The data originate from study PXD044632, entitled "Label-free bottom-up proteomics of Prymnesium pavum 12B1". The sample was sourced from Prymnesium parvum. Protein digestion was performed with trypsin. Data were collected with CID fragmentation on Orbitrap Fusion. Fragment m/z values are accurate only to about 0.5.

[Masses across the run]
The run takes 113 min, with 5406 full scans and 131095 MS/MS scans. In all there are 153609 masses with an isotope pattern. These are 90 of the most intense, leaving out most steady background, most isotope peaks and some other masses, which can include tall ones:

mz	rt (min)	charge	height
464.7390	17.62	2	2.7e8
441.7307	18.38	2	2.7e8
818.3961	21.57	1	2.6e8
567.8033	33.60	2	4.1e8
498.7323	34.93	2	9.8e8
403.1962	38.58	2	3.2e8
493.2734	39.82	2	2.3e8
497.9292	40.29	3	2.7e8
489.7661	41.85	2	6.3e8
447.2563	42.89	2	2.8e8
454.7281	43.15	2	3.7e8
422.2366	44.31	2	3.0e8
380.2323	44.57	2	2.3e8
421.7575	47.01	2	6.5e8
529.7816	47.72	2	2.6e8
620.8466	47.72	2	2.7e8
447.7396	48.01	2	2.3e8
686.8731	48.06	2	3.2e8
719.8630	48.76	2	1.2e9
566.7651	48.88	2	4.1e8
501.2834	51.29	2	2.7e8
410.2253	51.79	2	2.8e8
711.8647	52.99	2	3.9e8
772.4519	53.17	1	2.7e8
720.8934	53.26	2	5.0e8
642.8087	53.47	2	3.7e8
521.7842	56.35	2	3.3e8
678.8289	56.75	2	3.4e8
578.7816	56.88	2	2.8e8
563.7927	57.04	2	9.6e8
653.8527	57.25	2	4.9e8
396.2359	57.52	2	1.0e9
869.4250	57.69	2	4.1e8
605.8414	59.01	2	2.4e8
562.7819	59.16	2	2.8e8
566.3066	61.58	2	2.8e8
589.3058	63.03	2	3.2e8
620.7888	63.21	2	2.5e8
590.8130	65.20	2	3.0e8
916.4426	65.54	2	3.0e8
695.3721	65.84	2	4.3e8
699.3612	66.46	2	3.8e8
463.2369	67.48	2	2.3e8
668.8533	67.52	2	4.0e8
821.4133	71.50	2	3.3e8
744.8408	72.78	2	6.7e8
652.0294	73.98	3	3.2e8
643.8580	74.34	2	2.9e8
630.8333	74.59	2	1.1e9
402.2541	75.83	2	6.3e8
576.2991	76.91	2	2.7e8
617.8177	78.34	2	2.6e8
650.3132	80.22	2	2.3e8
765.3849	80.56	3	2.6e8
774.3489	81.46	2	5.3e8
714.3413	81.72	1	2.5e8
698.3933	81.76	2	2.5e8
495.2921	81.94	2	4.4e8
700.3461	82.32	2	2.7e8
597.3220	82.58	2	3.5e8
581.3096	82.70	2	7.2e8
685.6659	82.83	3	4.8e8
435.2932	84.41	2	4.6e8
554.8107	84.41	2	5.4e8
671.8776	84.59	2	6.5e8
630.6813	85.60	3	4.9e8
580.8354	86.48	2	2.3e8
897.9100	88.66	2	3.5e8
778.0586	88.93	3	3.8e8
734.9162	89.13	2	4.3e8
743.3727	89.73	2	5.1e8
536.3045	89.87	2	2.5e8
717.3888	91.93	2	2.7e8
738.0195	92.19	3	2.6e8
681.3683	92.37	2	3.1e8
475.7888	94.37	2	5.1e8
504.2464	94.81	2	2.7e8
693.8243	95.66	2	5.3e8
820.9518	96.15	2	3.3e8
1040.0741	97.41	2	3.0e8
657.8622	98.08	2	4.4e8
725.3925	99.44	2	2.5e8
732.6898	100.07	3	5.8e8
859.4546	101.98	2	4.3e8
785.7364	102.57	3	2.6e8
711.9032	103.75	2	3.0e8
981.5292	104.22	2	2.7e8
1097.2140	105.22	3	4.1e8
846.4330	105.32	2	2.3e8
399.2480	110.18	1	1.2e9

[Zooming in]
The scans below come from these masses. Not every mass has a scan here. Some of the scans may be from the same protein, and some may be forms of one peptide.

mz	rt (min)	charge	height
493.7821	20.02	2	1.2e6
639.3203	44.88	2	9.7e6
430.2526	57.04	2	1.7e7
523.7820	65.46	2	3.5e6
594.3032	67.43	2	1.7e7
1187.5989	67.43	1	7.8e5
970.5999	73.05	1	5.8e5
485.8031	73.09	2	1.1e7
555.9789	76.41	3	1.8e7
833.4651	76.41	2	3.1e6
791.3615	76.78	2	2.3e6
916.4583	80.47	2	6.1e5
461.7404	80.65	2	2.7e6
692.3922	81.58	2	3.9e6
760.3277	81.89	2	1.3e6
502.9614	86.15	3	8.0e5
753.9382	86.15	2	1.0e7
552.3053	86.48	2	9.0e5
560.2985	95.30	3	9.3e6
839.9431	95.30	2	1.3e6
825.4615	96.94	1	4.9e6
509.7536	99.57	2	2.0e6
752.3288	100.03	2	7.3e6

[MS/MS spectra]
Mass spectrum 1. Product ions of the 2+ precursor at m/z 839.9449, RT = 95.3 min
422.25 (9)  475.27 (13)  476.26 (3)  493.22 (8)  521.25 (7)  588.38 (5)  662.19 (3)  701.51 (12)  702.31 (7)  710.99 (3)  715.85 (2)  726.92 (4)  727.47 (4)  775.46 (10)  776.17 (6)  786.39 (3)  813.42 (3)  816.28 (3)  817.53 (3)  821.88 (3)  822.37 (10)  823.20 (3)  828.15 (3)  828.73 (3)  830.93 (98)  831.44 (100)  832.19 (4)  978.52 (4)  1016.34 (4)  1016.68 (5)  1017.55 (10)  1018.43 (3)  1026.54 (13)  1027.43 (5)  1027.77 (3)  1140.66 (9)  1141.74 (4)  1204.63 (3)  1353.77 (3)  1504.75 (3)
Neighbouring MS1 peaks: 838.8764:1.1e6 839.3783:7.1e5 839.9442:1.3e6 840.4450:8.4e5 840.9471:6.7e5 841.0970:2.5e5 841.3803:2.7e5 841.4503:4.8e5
Suggested sequence: EPVGGVNPIDLIYHR, very high, 99%
From: Enoyl reductase (ER) domain-containing protein (AB1Y20_017177, A0AB34ICU7)
Interpreted peaks: b5-18 422.25 | y3 475.27 | y3 isotope 476.26 | b6-18 521.25 | y4 588.38 | y5 701.51 | y13^2 726.92 | y14^2 775.46 | parent-18^2 831.44 | b10 978.52 | y8 1026.54 | y8 isotope 1027.43 | y9 1140.66 | y9 isotope 1141.74 | b12 1204.63 | y12 1353.77 | b14 1504.75

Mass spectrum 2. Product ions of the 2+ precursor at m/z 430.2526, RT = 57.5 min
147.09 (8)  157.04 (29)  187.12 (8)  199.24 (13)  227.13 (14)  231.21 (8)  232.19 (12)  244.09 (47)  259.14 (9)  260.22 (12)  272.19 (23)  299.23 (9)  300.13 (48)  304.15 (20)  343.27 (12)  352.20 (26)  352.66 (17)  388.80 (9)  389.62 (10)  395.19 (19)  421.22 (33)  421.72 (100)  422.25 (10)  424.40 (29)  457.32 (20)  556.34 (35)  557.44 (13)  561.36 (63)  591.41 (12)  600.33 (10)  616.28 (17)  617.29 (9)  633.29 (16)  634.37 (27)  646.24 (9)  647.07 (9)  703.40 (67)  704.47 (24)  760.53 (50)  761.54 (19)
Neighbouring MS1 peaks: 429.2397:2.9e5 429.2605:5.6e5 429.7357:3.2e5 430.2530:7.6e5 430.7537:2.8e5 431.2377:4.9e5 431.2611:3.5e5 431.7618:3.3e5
Suggested sequence: VGFVNVPK, very high, 99%
From: Enoyl reductase (ER) domain-containing protein (AB1Y20_017177, A0AB34ICU7)
Interpreted peaks: y1 147.09 | b2 157.04 | y2-17 227.13 | y2 244.09 | b3 304.15 | y3 343.27 | y6^2 352.20 | parent-18^2 421.72 | y4 457.32 | y5 556.34 | y5 isotope 557.44 | b6 616.28 | b6 isotope 617.29 | y6 703.40 | y6 isotope 704.47 | y7 760.53 | y7 isotope 761.54

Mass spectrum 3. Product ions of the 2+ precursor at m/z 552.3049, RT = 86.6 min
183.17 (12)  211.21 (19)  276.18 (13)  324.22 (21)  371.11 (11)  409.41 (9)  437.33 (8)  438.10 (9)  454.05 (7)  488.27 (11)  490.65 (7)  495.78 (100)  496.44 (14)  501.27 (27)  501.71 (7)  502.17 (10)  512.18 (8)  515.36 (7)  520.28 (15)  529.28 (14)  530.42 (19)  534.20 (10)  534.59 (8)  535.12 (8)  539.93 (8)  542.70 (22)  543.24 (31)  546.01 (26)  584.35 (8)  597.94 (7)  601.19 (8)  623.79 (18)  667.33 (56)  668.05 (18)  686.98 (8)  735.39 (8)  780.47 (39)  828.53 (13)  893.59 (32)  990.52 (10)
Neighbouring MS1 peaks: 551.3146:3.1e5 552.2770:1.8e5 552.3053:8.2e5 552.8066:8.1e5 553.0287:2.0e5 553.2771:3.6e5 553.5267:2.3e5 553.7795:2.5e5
Suggested sequence: IPILFDETR, very high, 99%
From: Protein-glucosylgalactosylhydroxylysine glucosidase (AB1Y20_003114, A0AB34JCC8)
Interpreted peaks: a2 183.17 | b2 211.21 | y2 276.18 | b3 324.22 | b4 437.33 | y8^2 495.78 | y4 520.28 | parent-18^2 543.24 | b5 584.35 | y5 667.33 | y6 780.47 | b7 828.53 | y7 893.59 | y8 990.52

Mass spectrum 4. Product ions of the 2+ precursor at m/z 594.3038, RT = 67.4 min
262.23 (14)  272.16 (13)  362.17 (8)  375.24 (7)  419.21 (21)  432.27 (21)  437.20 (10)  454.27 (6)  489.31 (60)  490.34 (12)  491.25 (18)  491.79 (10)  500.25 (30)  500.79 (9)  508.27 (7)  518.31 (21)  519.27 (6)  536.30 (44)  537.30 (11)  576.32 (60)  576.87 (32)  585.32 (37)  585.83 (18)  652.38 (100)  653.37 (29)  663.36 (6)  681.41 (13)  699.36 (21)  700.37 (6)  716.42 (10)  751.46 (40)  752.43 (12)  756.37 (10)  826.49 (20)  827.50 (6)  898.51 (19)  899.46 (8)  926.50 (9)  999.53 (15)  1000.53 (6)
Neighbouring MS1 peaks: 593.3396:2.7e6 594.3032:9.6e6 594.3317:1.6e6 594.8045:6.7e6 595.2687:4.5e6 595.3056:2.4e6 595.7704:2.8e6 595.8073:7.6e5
Suggested sequence: STTFVYGGLSR, very high, 99%
From: Enoyl reductase (ER) domain-containing protein (AB1Y20_017177, A0AB34ICU7)
Interpreted peaks: y2 or a3 262.23 | b3-18 272.16 | y3 375.24 | b4-18 419.21 | y4 432.27 | b4 437.20 | y5 489.31 | y5 isotope 490.34 | y9-18^2 491.25 | y9^2 500.25 | a5 508.27 | b5-18 518.31 | b5 536.30 | b5 isotope 537.30 | parent-18^2 585.32 | y6 652.38 | y6 isotope 653.37 | b6-18 681.41 | b6 699.36 | b6 isotope 700.37 | y7 751.46 | y7 isotope 752.43 | b7 756.37 | y8 898.51 | y8 isotope 899.46 | b9 926.50 | y9 999.53 | y9 isotope 1000.53

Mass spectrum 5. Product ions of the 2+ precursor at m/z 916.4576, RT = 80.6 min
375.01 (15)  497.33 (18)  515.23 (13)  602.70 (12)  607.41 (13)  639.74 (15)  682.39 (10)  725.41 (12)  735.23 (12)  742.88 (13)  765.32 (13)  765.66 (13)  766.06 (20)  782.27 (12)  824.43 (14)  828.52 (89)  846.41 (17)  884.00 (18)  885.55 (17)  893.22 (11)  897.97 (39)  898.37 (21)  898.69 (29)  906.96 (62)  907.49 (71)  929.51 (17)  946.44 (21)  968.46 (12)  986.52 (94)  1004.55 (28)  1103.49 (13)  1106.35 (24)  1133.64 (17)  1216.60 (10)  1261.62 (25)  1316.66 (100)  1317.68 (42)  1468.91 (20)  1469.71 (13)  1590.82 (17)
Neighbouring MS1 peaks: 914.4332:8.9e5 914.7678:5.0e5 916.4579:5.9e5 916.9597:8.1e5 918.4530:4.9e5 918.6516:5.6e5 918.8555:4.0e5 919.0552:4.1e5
Suggested sequence: IQSLEQFGTPEQVAER, very high, 99%
From: PsbP C-terminal domain-containing protein (AB1Y20_019024, A0AB34JQ87)
Interpreted peaks: b6-17 682.39 | y7 828.52 | b7 846.41 | b8-18 885.55 | parent-18^2 907.49 | y8 929.51 | y9-18 968.46 | y9 986.52 | b9 1004.55 | y10 1133.64 | y11 1261.62 | y14 1590.82

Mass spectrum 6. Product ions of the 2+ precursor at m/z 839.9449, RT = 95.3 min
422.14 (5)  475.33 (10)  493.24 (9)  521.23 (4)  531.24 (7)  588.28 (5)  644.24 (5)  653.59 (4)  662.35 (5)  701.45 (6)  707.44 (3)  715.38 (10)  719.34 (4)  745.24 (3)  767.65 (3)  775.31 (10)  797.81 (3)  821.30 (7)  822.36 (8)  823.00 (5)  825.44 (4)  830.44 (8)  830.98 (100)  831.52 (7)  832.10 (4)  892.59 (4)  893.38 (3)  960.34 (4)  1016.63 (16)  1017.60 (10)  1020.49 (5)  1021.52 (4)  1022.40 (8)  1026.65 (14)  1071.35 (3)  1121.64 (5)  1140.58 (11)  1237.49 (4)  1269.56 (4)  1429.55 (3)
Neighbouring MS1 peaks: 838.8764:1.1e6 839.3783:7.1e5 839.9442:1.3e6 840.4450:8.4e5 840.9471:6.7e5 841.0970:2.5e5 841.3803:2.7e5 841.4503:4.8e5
The same precursor as scan 1 and at about the same time. The peaks in common include scan 1's y3, y4, y5, y8, y9 and y14^2.
Suggested sequence: EPVGGVNPIDLIYHR, high, 90%
From: Enoyl reductase (ER) domain-containing protein (AB1Y20_017177, A0AB34ICU7)
Interpreted peaks: b5-18 422.14 | y3 475.33 | b6-18 521.23 | y4 588.28 | y5 701.45 | y14^2 775.31 | parent-18^2 830.98 | y8 1026.65 | y9 1140.58

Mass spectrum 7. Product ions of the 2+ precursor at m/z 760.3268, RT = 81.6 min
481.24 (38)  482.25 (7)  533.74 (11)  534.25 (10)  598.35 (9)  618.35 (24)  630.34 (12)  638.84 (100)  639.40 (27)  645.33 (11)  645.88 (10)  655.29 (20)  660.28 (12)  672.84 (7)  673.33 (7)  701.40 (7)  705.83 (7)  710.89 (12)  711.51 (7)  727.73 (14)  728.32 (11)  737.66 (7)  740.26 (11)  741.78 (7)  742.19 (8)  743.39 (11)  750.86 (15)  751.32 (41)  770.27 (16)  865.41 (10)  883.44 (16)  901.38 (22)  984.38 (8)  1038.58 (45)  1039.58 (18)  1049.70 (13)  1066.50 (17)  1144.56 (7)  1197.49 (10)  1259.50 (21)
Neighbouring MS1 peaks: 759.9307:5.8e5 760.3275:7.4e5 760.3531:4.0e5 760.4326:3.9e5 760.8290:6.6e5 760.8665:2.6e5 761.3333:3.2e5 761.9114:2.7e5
Suggested sequence: FIDC(cam)TLDGM(ox)FER, very high, 99%
From: Enoyl reductase (ER) domain-containing protein (AB1Y20_017177, A0AB34ICU7)
Interpreted peaks: y4 598.35 | y10^2 630.34 | y5 655.29 | parent-18^2 751.32 | y6 770.27 | b7 865.41 | y7 883.44 | y8 984.38 | y9 1144.56 | y10 1259.50

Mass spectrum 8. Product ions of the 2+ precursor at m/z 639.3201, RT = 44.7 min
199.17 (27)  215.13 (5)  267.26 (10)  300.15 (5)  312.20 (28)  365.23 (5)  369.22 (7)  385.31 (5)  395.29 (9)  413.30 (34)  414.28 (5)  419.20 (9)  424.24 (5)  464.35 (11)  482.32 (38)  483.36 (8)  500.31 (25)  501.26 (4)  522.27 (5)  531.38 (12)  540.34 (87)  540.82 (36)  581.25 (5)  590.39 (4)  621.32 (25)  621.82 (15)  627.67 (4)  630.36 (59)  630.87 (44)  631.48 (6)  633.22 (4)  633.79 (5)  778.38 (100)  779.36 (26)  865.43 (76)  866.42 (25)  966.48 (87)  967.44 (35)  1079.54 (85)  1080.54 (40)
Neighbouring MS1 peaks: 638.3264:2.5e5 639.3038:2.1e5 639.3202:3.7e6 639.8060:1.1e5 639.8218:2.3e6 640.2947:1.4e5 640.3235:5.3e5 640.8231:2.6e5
Suggested sequence: VVLTSPNSDMSK, high, 90%
From: Enoyl reductase (ER) domain-containing protein (AB1Y20_017177, A0AB34ICU7)
Interpreted peaks: b2 199.17 | b3 312.20 | y3 365.23 | a4 385.31 | b4-18 395.29 | b4 413.30 | b4 isotope 414.28 | y8-18^2 424.24 | b5-18 482.32 | b5-18 isotope 483.36 | b5 500.31 | b5 isotope 501.26 | y10-18^2 531.38 | y10^2 540.34 | parent-18^2 630.36 | y7 778.38 | y7 isotope 779.36 | y8 865.43 | y8 isotope 866.42 | y9 966.48 | y9 isotope 967.44 | y10 1079.54 | y10 isotope 1080.54

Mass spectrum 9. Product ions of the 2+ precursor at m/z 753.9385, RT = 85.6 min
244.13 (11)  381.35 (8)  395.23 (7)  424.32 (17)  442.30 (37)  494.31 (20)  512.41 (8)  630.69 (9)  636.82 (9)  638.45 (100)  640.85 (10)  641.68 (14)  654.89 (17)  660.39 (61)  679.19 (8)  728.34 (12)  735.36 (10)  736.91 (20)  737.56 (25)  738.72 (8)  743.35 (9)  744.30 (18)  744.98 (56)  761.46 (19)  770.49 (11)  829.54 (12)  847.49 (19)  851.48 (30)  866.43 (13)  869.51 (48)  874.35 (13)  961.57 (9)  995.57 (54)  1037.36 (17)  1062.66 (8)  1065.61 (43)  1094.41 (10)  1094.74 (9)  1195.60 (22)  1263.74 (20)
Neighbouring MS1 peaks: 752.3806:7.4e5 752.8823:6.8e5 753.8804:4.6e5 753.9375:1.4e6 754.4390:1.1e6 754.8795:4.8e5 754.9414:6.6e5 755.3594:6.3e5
Suggested sequence: VVLTVEEVPVPTPK, very high, 99%
From: Enoyl reductase (ER) domain-containing protein (AB1Y20_017177, A0AB34ICU7)
Interpreted peaks: y2 244.13 | b4-18 395.23 | y4-18 424.32 | y4 442.30 | b5-18 494.31 | b5 512.41 | y6 638.45 | y12^2 654.89 | y7 737.56 | y7 isotope 738.72 | parent-18^2 744.98 | b7 770.49 | b8-18 851.48 | y8 866.43 | b8 869.51 | y9 995.57 | b10 1065.61 | y10 1094.74 | y11 1195.60 | b12 1263.74

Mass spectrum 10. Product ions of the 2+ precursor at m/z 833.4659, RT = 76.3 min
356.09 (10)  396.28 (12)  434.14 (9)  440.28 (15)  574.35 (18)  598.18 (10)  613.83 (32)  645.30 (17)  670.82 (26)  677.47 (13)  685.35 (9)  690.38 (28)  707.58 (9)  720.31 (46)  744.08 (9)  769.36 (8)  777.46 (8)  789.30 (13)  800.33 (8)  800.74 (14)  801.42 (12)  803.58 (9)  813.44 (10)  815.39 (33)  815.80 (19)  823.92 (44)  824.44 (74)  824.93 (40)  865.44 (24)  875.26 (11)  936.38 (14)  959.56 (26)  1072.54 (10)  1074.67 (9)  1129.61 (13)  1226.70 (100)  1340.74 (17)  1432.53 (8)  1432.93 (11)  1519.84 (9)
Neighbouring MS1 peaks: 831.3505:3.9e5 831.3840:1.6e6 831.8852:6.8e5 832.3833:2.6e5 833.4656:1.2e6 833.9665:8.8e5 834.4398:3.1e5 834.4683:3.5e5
Suggested sequence: LLVNPGLKPGGWAESK, very high, 99%
From: Enoyl reductase (ER) domain-containing protein (AB1Y20_017177, A0AB34ICU7)
Interpreted peaks: y4 434.14 | b4 440.28 | y12^2 613.83 | y13^2 670.82 | y6 677.47 | b7-17 690.38 | b7 707.58 | y14^2 720.31 | y8-18 813.44 | parent-18^2 824.44 | y9 959.56 | y10 1072.54 | y11 1129.61 | y12 1226.70 | y13 1340.74 | b14 1432.93 | b15 1519.84

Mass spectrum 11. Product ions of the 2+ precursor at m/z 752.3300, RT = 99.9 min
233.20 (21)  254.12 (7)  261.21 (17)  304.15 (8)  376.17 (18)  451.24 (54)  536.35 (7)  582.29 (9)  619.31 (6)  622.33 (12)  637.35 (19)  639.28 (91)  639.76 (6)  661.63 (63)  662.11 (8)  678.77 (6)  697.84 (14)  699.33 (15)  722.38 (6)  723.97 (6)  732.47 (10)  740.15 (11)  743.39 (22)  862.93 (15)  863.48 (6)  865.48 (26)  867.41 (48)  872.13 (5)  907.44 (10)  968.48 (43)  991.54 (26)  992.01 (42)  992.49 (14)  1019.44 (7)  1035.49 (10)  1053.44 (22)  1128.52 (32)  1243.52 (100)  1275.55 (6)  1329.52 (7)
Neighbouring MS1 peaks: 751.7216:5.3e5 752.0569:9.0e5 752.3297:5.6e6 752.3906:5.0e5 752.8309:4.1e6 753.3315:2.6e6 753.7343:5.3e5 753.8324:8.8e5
Relative to scan 7, this peptide measures about 15.99 Da lighter. Recurring here: scan 7's b7. Shifted by that mass: scan 7's y4 to 582.29, y5 to 639.28, y7 to 867.41, y8 to 968.48, y9 to 1128.52.
Suggested sequence: FIDC(cam)TLDGMFER, very high, 99%
From: Enoyl reductase (ER) domain-containing protein (AB1Y20_017177, A0AB34ICU7)
Interpreted peaks: a2 233.20 | b2 261.21 | y2 304.15 | b3 376.17 | y3 451.24 | b4 536.35 | y4 582.29 | b5-18 619.31 | y10^2 or y5-17 622.33 | b5 637.35 | y5 639.28 | y11^2 678.77 | a6 722.38 | b6-18 732.47 | parent-18^2 743.39 | b7 865.48 | y7 867.41 | y8 968.48 | b9-18 1035.49 | b9 1053.44 | y9 1128.52 | y10 1243.52 | b11 1329.52

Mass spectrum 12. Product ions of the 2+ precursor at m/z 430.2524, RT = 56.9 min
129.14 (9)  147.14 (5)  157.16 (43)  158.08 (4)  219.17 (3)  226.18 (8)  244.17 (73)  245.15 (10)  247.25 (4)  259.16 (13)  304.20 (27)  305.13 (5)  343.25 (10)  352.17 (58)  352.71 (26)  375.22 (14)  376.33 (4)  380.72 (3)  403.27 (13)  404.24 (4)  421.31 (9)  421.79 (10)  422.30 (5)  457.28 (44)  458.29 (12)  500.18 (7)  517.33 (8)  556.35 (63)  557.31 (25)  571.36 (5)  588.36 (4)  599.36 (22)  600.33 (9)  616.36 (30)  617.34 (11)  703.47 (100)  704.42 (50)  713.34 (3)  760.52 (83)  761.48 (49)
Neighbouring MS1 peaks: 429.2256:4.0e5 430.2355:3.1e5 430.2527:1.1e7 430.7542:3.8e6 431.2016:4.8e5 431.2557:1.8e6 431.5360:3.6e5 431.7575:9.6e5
Same precursor as scan 2. Recurring here: scan 2's y1, y2, y3, y4, y5, y6, y6^2 and y7.
Suggested sequence: VGFVNVPK, very high, 99%
From: Enoyl reductase (ER) domain-containing protein (AB1Y20_017177, A0AB34ICU7)
Interpreted peaks: a2 or y1-18 129.14 | y1 147.14 | b2 157.16 | y2-18 226.18 | y2 244.17 | b3 304.20 | y3 343.25 | y6^2 352.17 | a4 375.22 | y7^2 380.72 | b4 403.27 | b4 isotope 404.24 | parent-18^2 421.31 | y4 457.28 | y4 isotope 458.29 | b5-17 500.18 | b5 517.33 | y5 556.35 | y5 isotope 557.31 | a6 588.36 | b6-17 599.36 | b6-17 isotope 600.33 | b6 616.36 | b6 isotope 617.34 | y6 703.47 | y6 isotope 704.42 | b7 713.34 | y7 760.52 | y7 isotope 761.48

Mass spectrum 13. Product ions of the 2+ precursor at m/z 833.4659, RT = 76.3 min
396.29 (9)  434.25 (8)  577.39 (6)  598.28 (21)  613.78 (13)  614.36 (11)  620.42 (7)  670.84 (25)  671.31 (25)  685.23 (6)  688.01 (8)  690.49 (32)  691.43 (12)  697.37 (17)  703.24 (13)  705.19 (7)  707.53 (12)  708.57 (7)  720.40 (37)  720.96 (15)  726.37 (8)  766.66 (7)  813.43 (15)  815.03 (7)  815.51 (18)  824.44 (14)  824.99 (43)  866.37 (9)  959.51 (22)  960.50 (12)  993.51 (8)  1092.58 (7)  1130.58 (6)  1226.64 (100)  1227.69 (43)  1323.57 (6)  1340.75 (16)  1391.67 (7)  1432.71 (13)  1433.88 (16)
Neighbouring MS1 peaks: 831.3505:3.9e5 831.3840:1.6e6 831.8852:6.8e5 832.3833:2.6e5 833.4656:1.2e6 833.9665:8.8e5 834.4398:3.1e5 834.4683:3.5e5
The same precursor as scan 10 and at about the same time. Recurring here: that scan's b14, y4, y9, y12, y12^2, y13, y13^2 and y14^2.
Suggested sequence: LLVNPGLKPGGWAESK, high, 90%
From: Enoyl reductase (ER) domain-containing protein (AB1Y20_017177, A0AB34ICU7)
Interpreted peaks: y4 434.25 | b6-17 577.39 | y12^2 613.78 | y5 620.42 | y13^2 670.84 | b7-17 690.49 | b7-17 isotope 691.43 | b7 707.53 | y14^2 720.40 | y8-18 813.43 | parent-18^2 824.44 | y9 959.51 | y9 isotope 960.50 | y12 1226.64 | y12 isotope 1227.69 | y13-17 1323.57 | y13 1340.75 | b14 1432.71

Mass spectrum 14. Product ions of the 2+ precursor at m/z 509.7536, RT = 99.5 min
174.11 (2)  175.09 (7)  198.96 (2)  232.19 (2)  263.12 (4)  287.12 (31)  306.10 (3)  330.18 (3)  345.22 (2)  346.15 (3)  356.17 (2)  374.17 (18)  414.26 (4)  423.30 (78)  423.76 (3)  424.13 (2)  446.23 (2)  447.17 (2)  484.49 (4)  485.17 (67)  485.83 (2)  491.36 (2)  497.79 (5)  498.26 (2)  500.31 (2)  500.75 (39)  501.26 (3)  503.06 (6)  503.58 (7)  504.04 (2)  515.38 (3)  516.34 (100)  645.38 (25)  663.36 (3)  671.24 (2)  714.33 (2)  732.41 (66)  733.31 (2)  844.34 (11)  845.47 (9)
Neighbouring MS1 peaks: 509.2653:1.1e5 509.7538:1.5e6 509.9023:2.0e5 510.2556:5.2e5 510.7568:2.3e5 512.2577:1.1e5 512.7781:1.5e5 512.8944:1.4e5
Suggested sequence: (ac)-MLSEPLMR, very high, 99%
From: Vacuolar iron transporter 1 (AB1Y20_013678, A0AB34IIW5)
Interpreted peaks: b1 174.11 | y1 175.09 | b2 287.12 | y2 306.10 | a3 346.15 | b3-18 356.17 | b3 374.17 | y7^2 423.30 | b4-18 485.17 | parent-18^2 500.75 | y4 516.34 | y5 645.38 | y6-18 714.33 | y6 732.41 | y6 isotope 733.31 | b7 844.34 | y7 845.47

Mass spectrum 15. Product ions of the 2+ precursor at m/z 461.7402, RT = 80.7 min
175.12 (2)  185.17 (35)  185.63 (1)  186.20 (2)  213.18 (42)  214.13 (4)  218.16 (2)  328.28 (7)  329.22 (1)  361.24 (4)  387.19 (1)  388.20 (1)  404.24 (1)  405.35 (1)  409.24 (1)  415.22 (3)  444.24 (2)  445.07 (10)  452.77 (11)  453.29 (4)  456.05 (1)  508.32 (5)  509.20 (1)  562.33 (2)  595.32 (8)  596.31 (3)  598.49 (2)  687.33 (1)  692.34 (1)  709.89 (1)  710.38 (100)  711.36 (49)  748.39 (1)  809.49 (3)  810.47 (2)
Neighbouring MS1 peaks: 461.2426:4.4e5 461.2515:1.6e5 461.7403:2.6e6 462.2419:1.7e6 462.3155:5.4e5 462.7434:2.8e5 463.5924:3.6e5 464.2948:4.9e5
Suggested sequence: LVDSFWR, very high, 99%
From: Vacuolar iron transporter 1 (AB1Y20_013678, A0AB34IIW5)
Interpreted peaks: y1 175.12 | a2 185.17 | b2 213.18 | b3 328.28 | y2 361.24 | b4 415.22 | parent-18^2 452.77 | y3 508.32 | y3 isotope 509.20 | b5 562.33 | y4 595.32 | y4 isotope 596.31 | y5 710.38 | y5 isotope 711.36 | b6 748.39 | y6 809.49 | y6 isotope 810.47

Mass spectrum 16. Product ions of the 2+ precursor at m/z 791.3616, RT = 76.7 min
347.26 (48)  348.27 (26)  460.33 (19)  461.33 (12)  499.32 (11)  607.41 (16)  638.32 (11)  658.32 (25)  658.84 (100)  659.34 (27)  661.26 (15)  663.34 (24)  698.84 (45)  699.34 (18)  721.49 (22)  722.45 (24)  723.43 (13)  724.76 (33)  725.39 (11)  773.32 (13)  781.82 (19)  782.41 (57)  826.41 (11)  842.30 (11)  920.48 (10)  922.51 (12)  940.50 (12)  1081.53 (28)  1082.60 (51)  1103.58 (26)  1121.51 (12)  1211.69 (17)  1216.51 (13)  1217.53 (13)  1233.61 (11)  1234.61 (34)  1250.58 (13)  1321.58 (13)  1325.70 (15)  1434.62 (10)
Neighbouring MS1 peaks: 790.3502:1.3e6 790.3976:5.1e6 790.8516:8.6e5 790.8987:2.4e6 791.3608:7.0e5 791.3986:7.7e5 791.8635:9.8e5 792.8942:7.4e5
Suggested sequence: FLAM(ox)YNTSGFTDAK, very high, 99%
From: Enoyl reductase (ER) domain-containing protein (AB1Y20_017177, A0AB34ICU7)
Interpreted peaks: y6 638.32 | y12^2 661.26 | y7 725.39 | parent-18^2 782.41 | y8 826.41 | y9-18 922.51 | y9 940.50 | y10 1103.58 | y11 1250.58 | y12 1321.58 | y13 1434.62

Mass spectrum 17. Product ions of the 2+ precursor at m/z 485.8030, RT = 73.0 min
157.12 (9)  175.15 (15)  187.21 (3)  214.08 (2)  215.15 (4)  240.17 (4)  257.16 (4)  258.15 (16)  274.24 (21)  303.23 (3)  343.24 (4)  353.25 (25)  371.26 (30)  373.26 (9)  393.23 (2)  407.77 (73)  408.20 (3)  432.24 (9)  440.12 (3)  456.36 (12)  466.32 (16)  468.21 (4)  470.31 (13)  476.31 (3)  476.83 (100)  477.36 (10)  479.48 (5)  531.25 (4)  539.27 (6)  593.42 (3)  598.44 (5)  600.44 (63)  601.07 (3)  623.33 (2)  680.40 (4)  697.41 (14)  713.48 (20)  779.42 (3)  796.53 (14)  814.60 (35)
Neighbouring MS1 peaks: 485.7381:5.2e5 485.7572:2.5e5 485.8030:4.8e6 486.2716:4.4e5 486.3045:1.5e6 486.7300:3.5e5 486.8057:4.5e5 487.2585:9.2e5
Suggested sequence: GVTLINVVR, very high, 99%
From: Enoyl reductase (ER) domain-containing protein (AB1Y20_017177, A0AB34ICU7)
Interpreted peaks: b2 157.12 | y1 175.15 | b3-18 240.17 | y2-17 257.16 | b3 258.15 | y2 274.24 | a4 343.24 | b4-18 353.25 | b4 371.26 | y3 373.26 | y7^2 407.77 | a5 456.36 | b5-18 466.32 | y4-17 470.31 | parent-18^2 476.83 | b6 598.44 | y5 600.44 | b7-17 680.40 | b7 697.41 | y6 713.48 | b8-17 779.42 | b8 796.53 | y7 814.60

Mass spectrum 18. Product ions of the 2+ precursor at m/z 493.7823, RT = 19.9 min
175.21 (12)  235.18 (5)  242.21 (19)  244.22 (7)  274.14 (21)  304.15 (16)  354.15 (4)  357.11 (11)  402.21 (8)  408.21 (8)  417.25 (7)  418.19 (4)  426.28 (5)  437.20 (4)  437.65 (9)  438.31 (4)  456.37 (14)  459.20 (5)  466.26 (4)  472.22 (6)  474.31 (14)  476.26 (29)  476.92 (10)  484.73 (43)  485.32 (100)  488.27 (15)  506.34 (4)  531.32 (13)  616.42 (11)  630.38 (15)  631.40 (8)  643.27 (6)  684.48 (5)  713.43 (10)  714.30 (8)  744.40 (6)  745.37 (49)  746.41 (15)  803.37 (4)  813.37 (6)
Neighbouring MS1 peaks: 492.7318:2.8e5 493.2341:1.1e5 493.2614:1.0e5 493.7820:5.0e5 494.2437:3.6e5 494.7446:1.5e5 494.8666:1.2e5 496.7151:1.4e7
Suggested sequence: LKDGVAEVR, high, 85%
Interpreted peaks: y1 175.21 | b2 242.21 | y2 274.14 | b3 357.11 | y8^2 437.20 | y4-18 456.37 | y4 474.31 | parent-18^2 484.73 | y6 630.38 | y6 isotope 631.40 | b7 713.43 | y7 745.37 | y7 isotope 746.41

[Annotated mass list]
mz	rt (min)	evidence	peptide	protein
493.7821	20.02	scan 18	LKDGVAEVR	-
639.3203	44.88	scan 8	VVLTSPNSDMSK	Enoyl reductase (ER) domain-containing protein (A0AB34ICU7)
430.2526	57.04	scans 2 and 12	VGFVNVPK	Enoyl reductase (ER) domain-containing protein (A0AB34ICU7)
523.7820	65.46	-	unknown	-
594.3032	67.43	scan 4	STTFVYGGLSR	Enoyl reductase (ER) domain-containing protein (A0AB34ICU7)
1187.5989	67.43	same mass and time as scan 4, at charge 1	STTFVYGGLSR	Enoyl reductase (ER) domain-containing protein (A0AB34ICU7)
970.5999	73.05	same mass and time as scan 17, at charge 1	GVTLINVVR	Enoyl reductase (ER) domain-containing protein (A0AB34ICU7)
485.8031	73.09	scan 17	GVTLINVVR	Enoyl reductase (ER) domain-containing protein (A0AB34ICU7)
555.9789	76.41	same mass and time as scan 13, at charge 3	LLVNPGLKPGGWAESK	Enoyl reductase (ER) domain-containing protein (A0AB34ICU7)
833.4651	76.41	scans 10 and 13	LLVNPGLKPGGWAESK	Enoyl reductase (ER) domain-containing protein (A0AB34ICU7)
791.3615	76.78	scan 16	FLAM(ox)YNTSGFTDAK	Enoyl reductase (ER) domain-containing protein (A0AB34ICU7)
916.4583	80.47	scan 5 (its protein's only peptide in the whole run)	IQSLEQFGTPEQVAER	PsbP C-terminal domain-containing protein (A0AB34JQ87) (rests on one peptide)
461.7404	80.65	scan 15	LVDSFWR	Vacuolar iron transporter 1 (A0AB34IIW5)
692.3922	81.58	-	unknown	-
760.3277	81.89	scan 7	FIDC(cam)TLDGM(ox)FER	Enoyl reductase (ER) domain-containing protein (A0AB34ICU7)
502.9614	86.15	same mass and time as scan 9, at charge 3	VVLTVEEVPVPTPK	Enoyl reductase (ER) domain-containing protein (A0AB34ICU7)
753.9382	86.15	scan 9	VVLTVEEVPVPTPK	Enoyl reductase (ER) domain-containing protein (A0AB34ICU7)
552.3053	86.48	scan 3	IPILFDETR	Protein-glucosylgalactosylhydroxylysine glucosidase (A0AB34JCC8)
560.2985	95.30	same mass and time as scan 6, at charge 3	EPVGGVNPIDLIYHR	Enoyl reductase (ER) domain-containing protein (A0AB34ICU7)
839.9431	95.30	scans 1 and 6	EPVGGVNPIDLIYHR	Enoyl reductase (ER) domain-containing protein (A0AB34ICU7)
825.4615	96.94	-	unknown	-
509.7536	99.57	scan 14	(ac)-MLSEPLMR	Vacuolar iron transporter 1 (A0AB34IIW5)
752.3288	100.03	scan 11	FIDC(cam)TLDGMFER	Enoyl reductase (ER) domain-containing protein (A0AB34ICU7)

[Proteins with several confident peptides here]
- Scans 1, 2, 4, 6, 7, 8, 9, 10, 11, 12, 13, 16 and 17: 9 peptides of Enoyl reductase (ER) domain-containing protein (AB1Y20_017177, A0AB34ICU7). These scans cover residues 11-36, 95-102, 177-185, 245-270 and 299-340 of its 346 residues.
- Scans 14 and 15: 2 peptides of Vacuolar iron transporter 1 (AB1Y20_013678, A0AB34IIW5). These scans cover residues 1-8 and 267-273 of its 283 residues.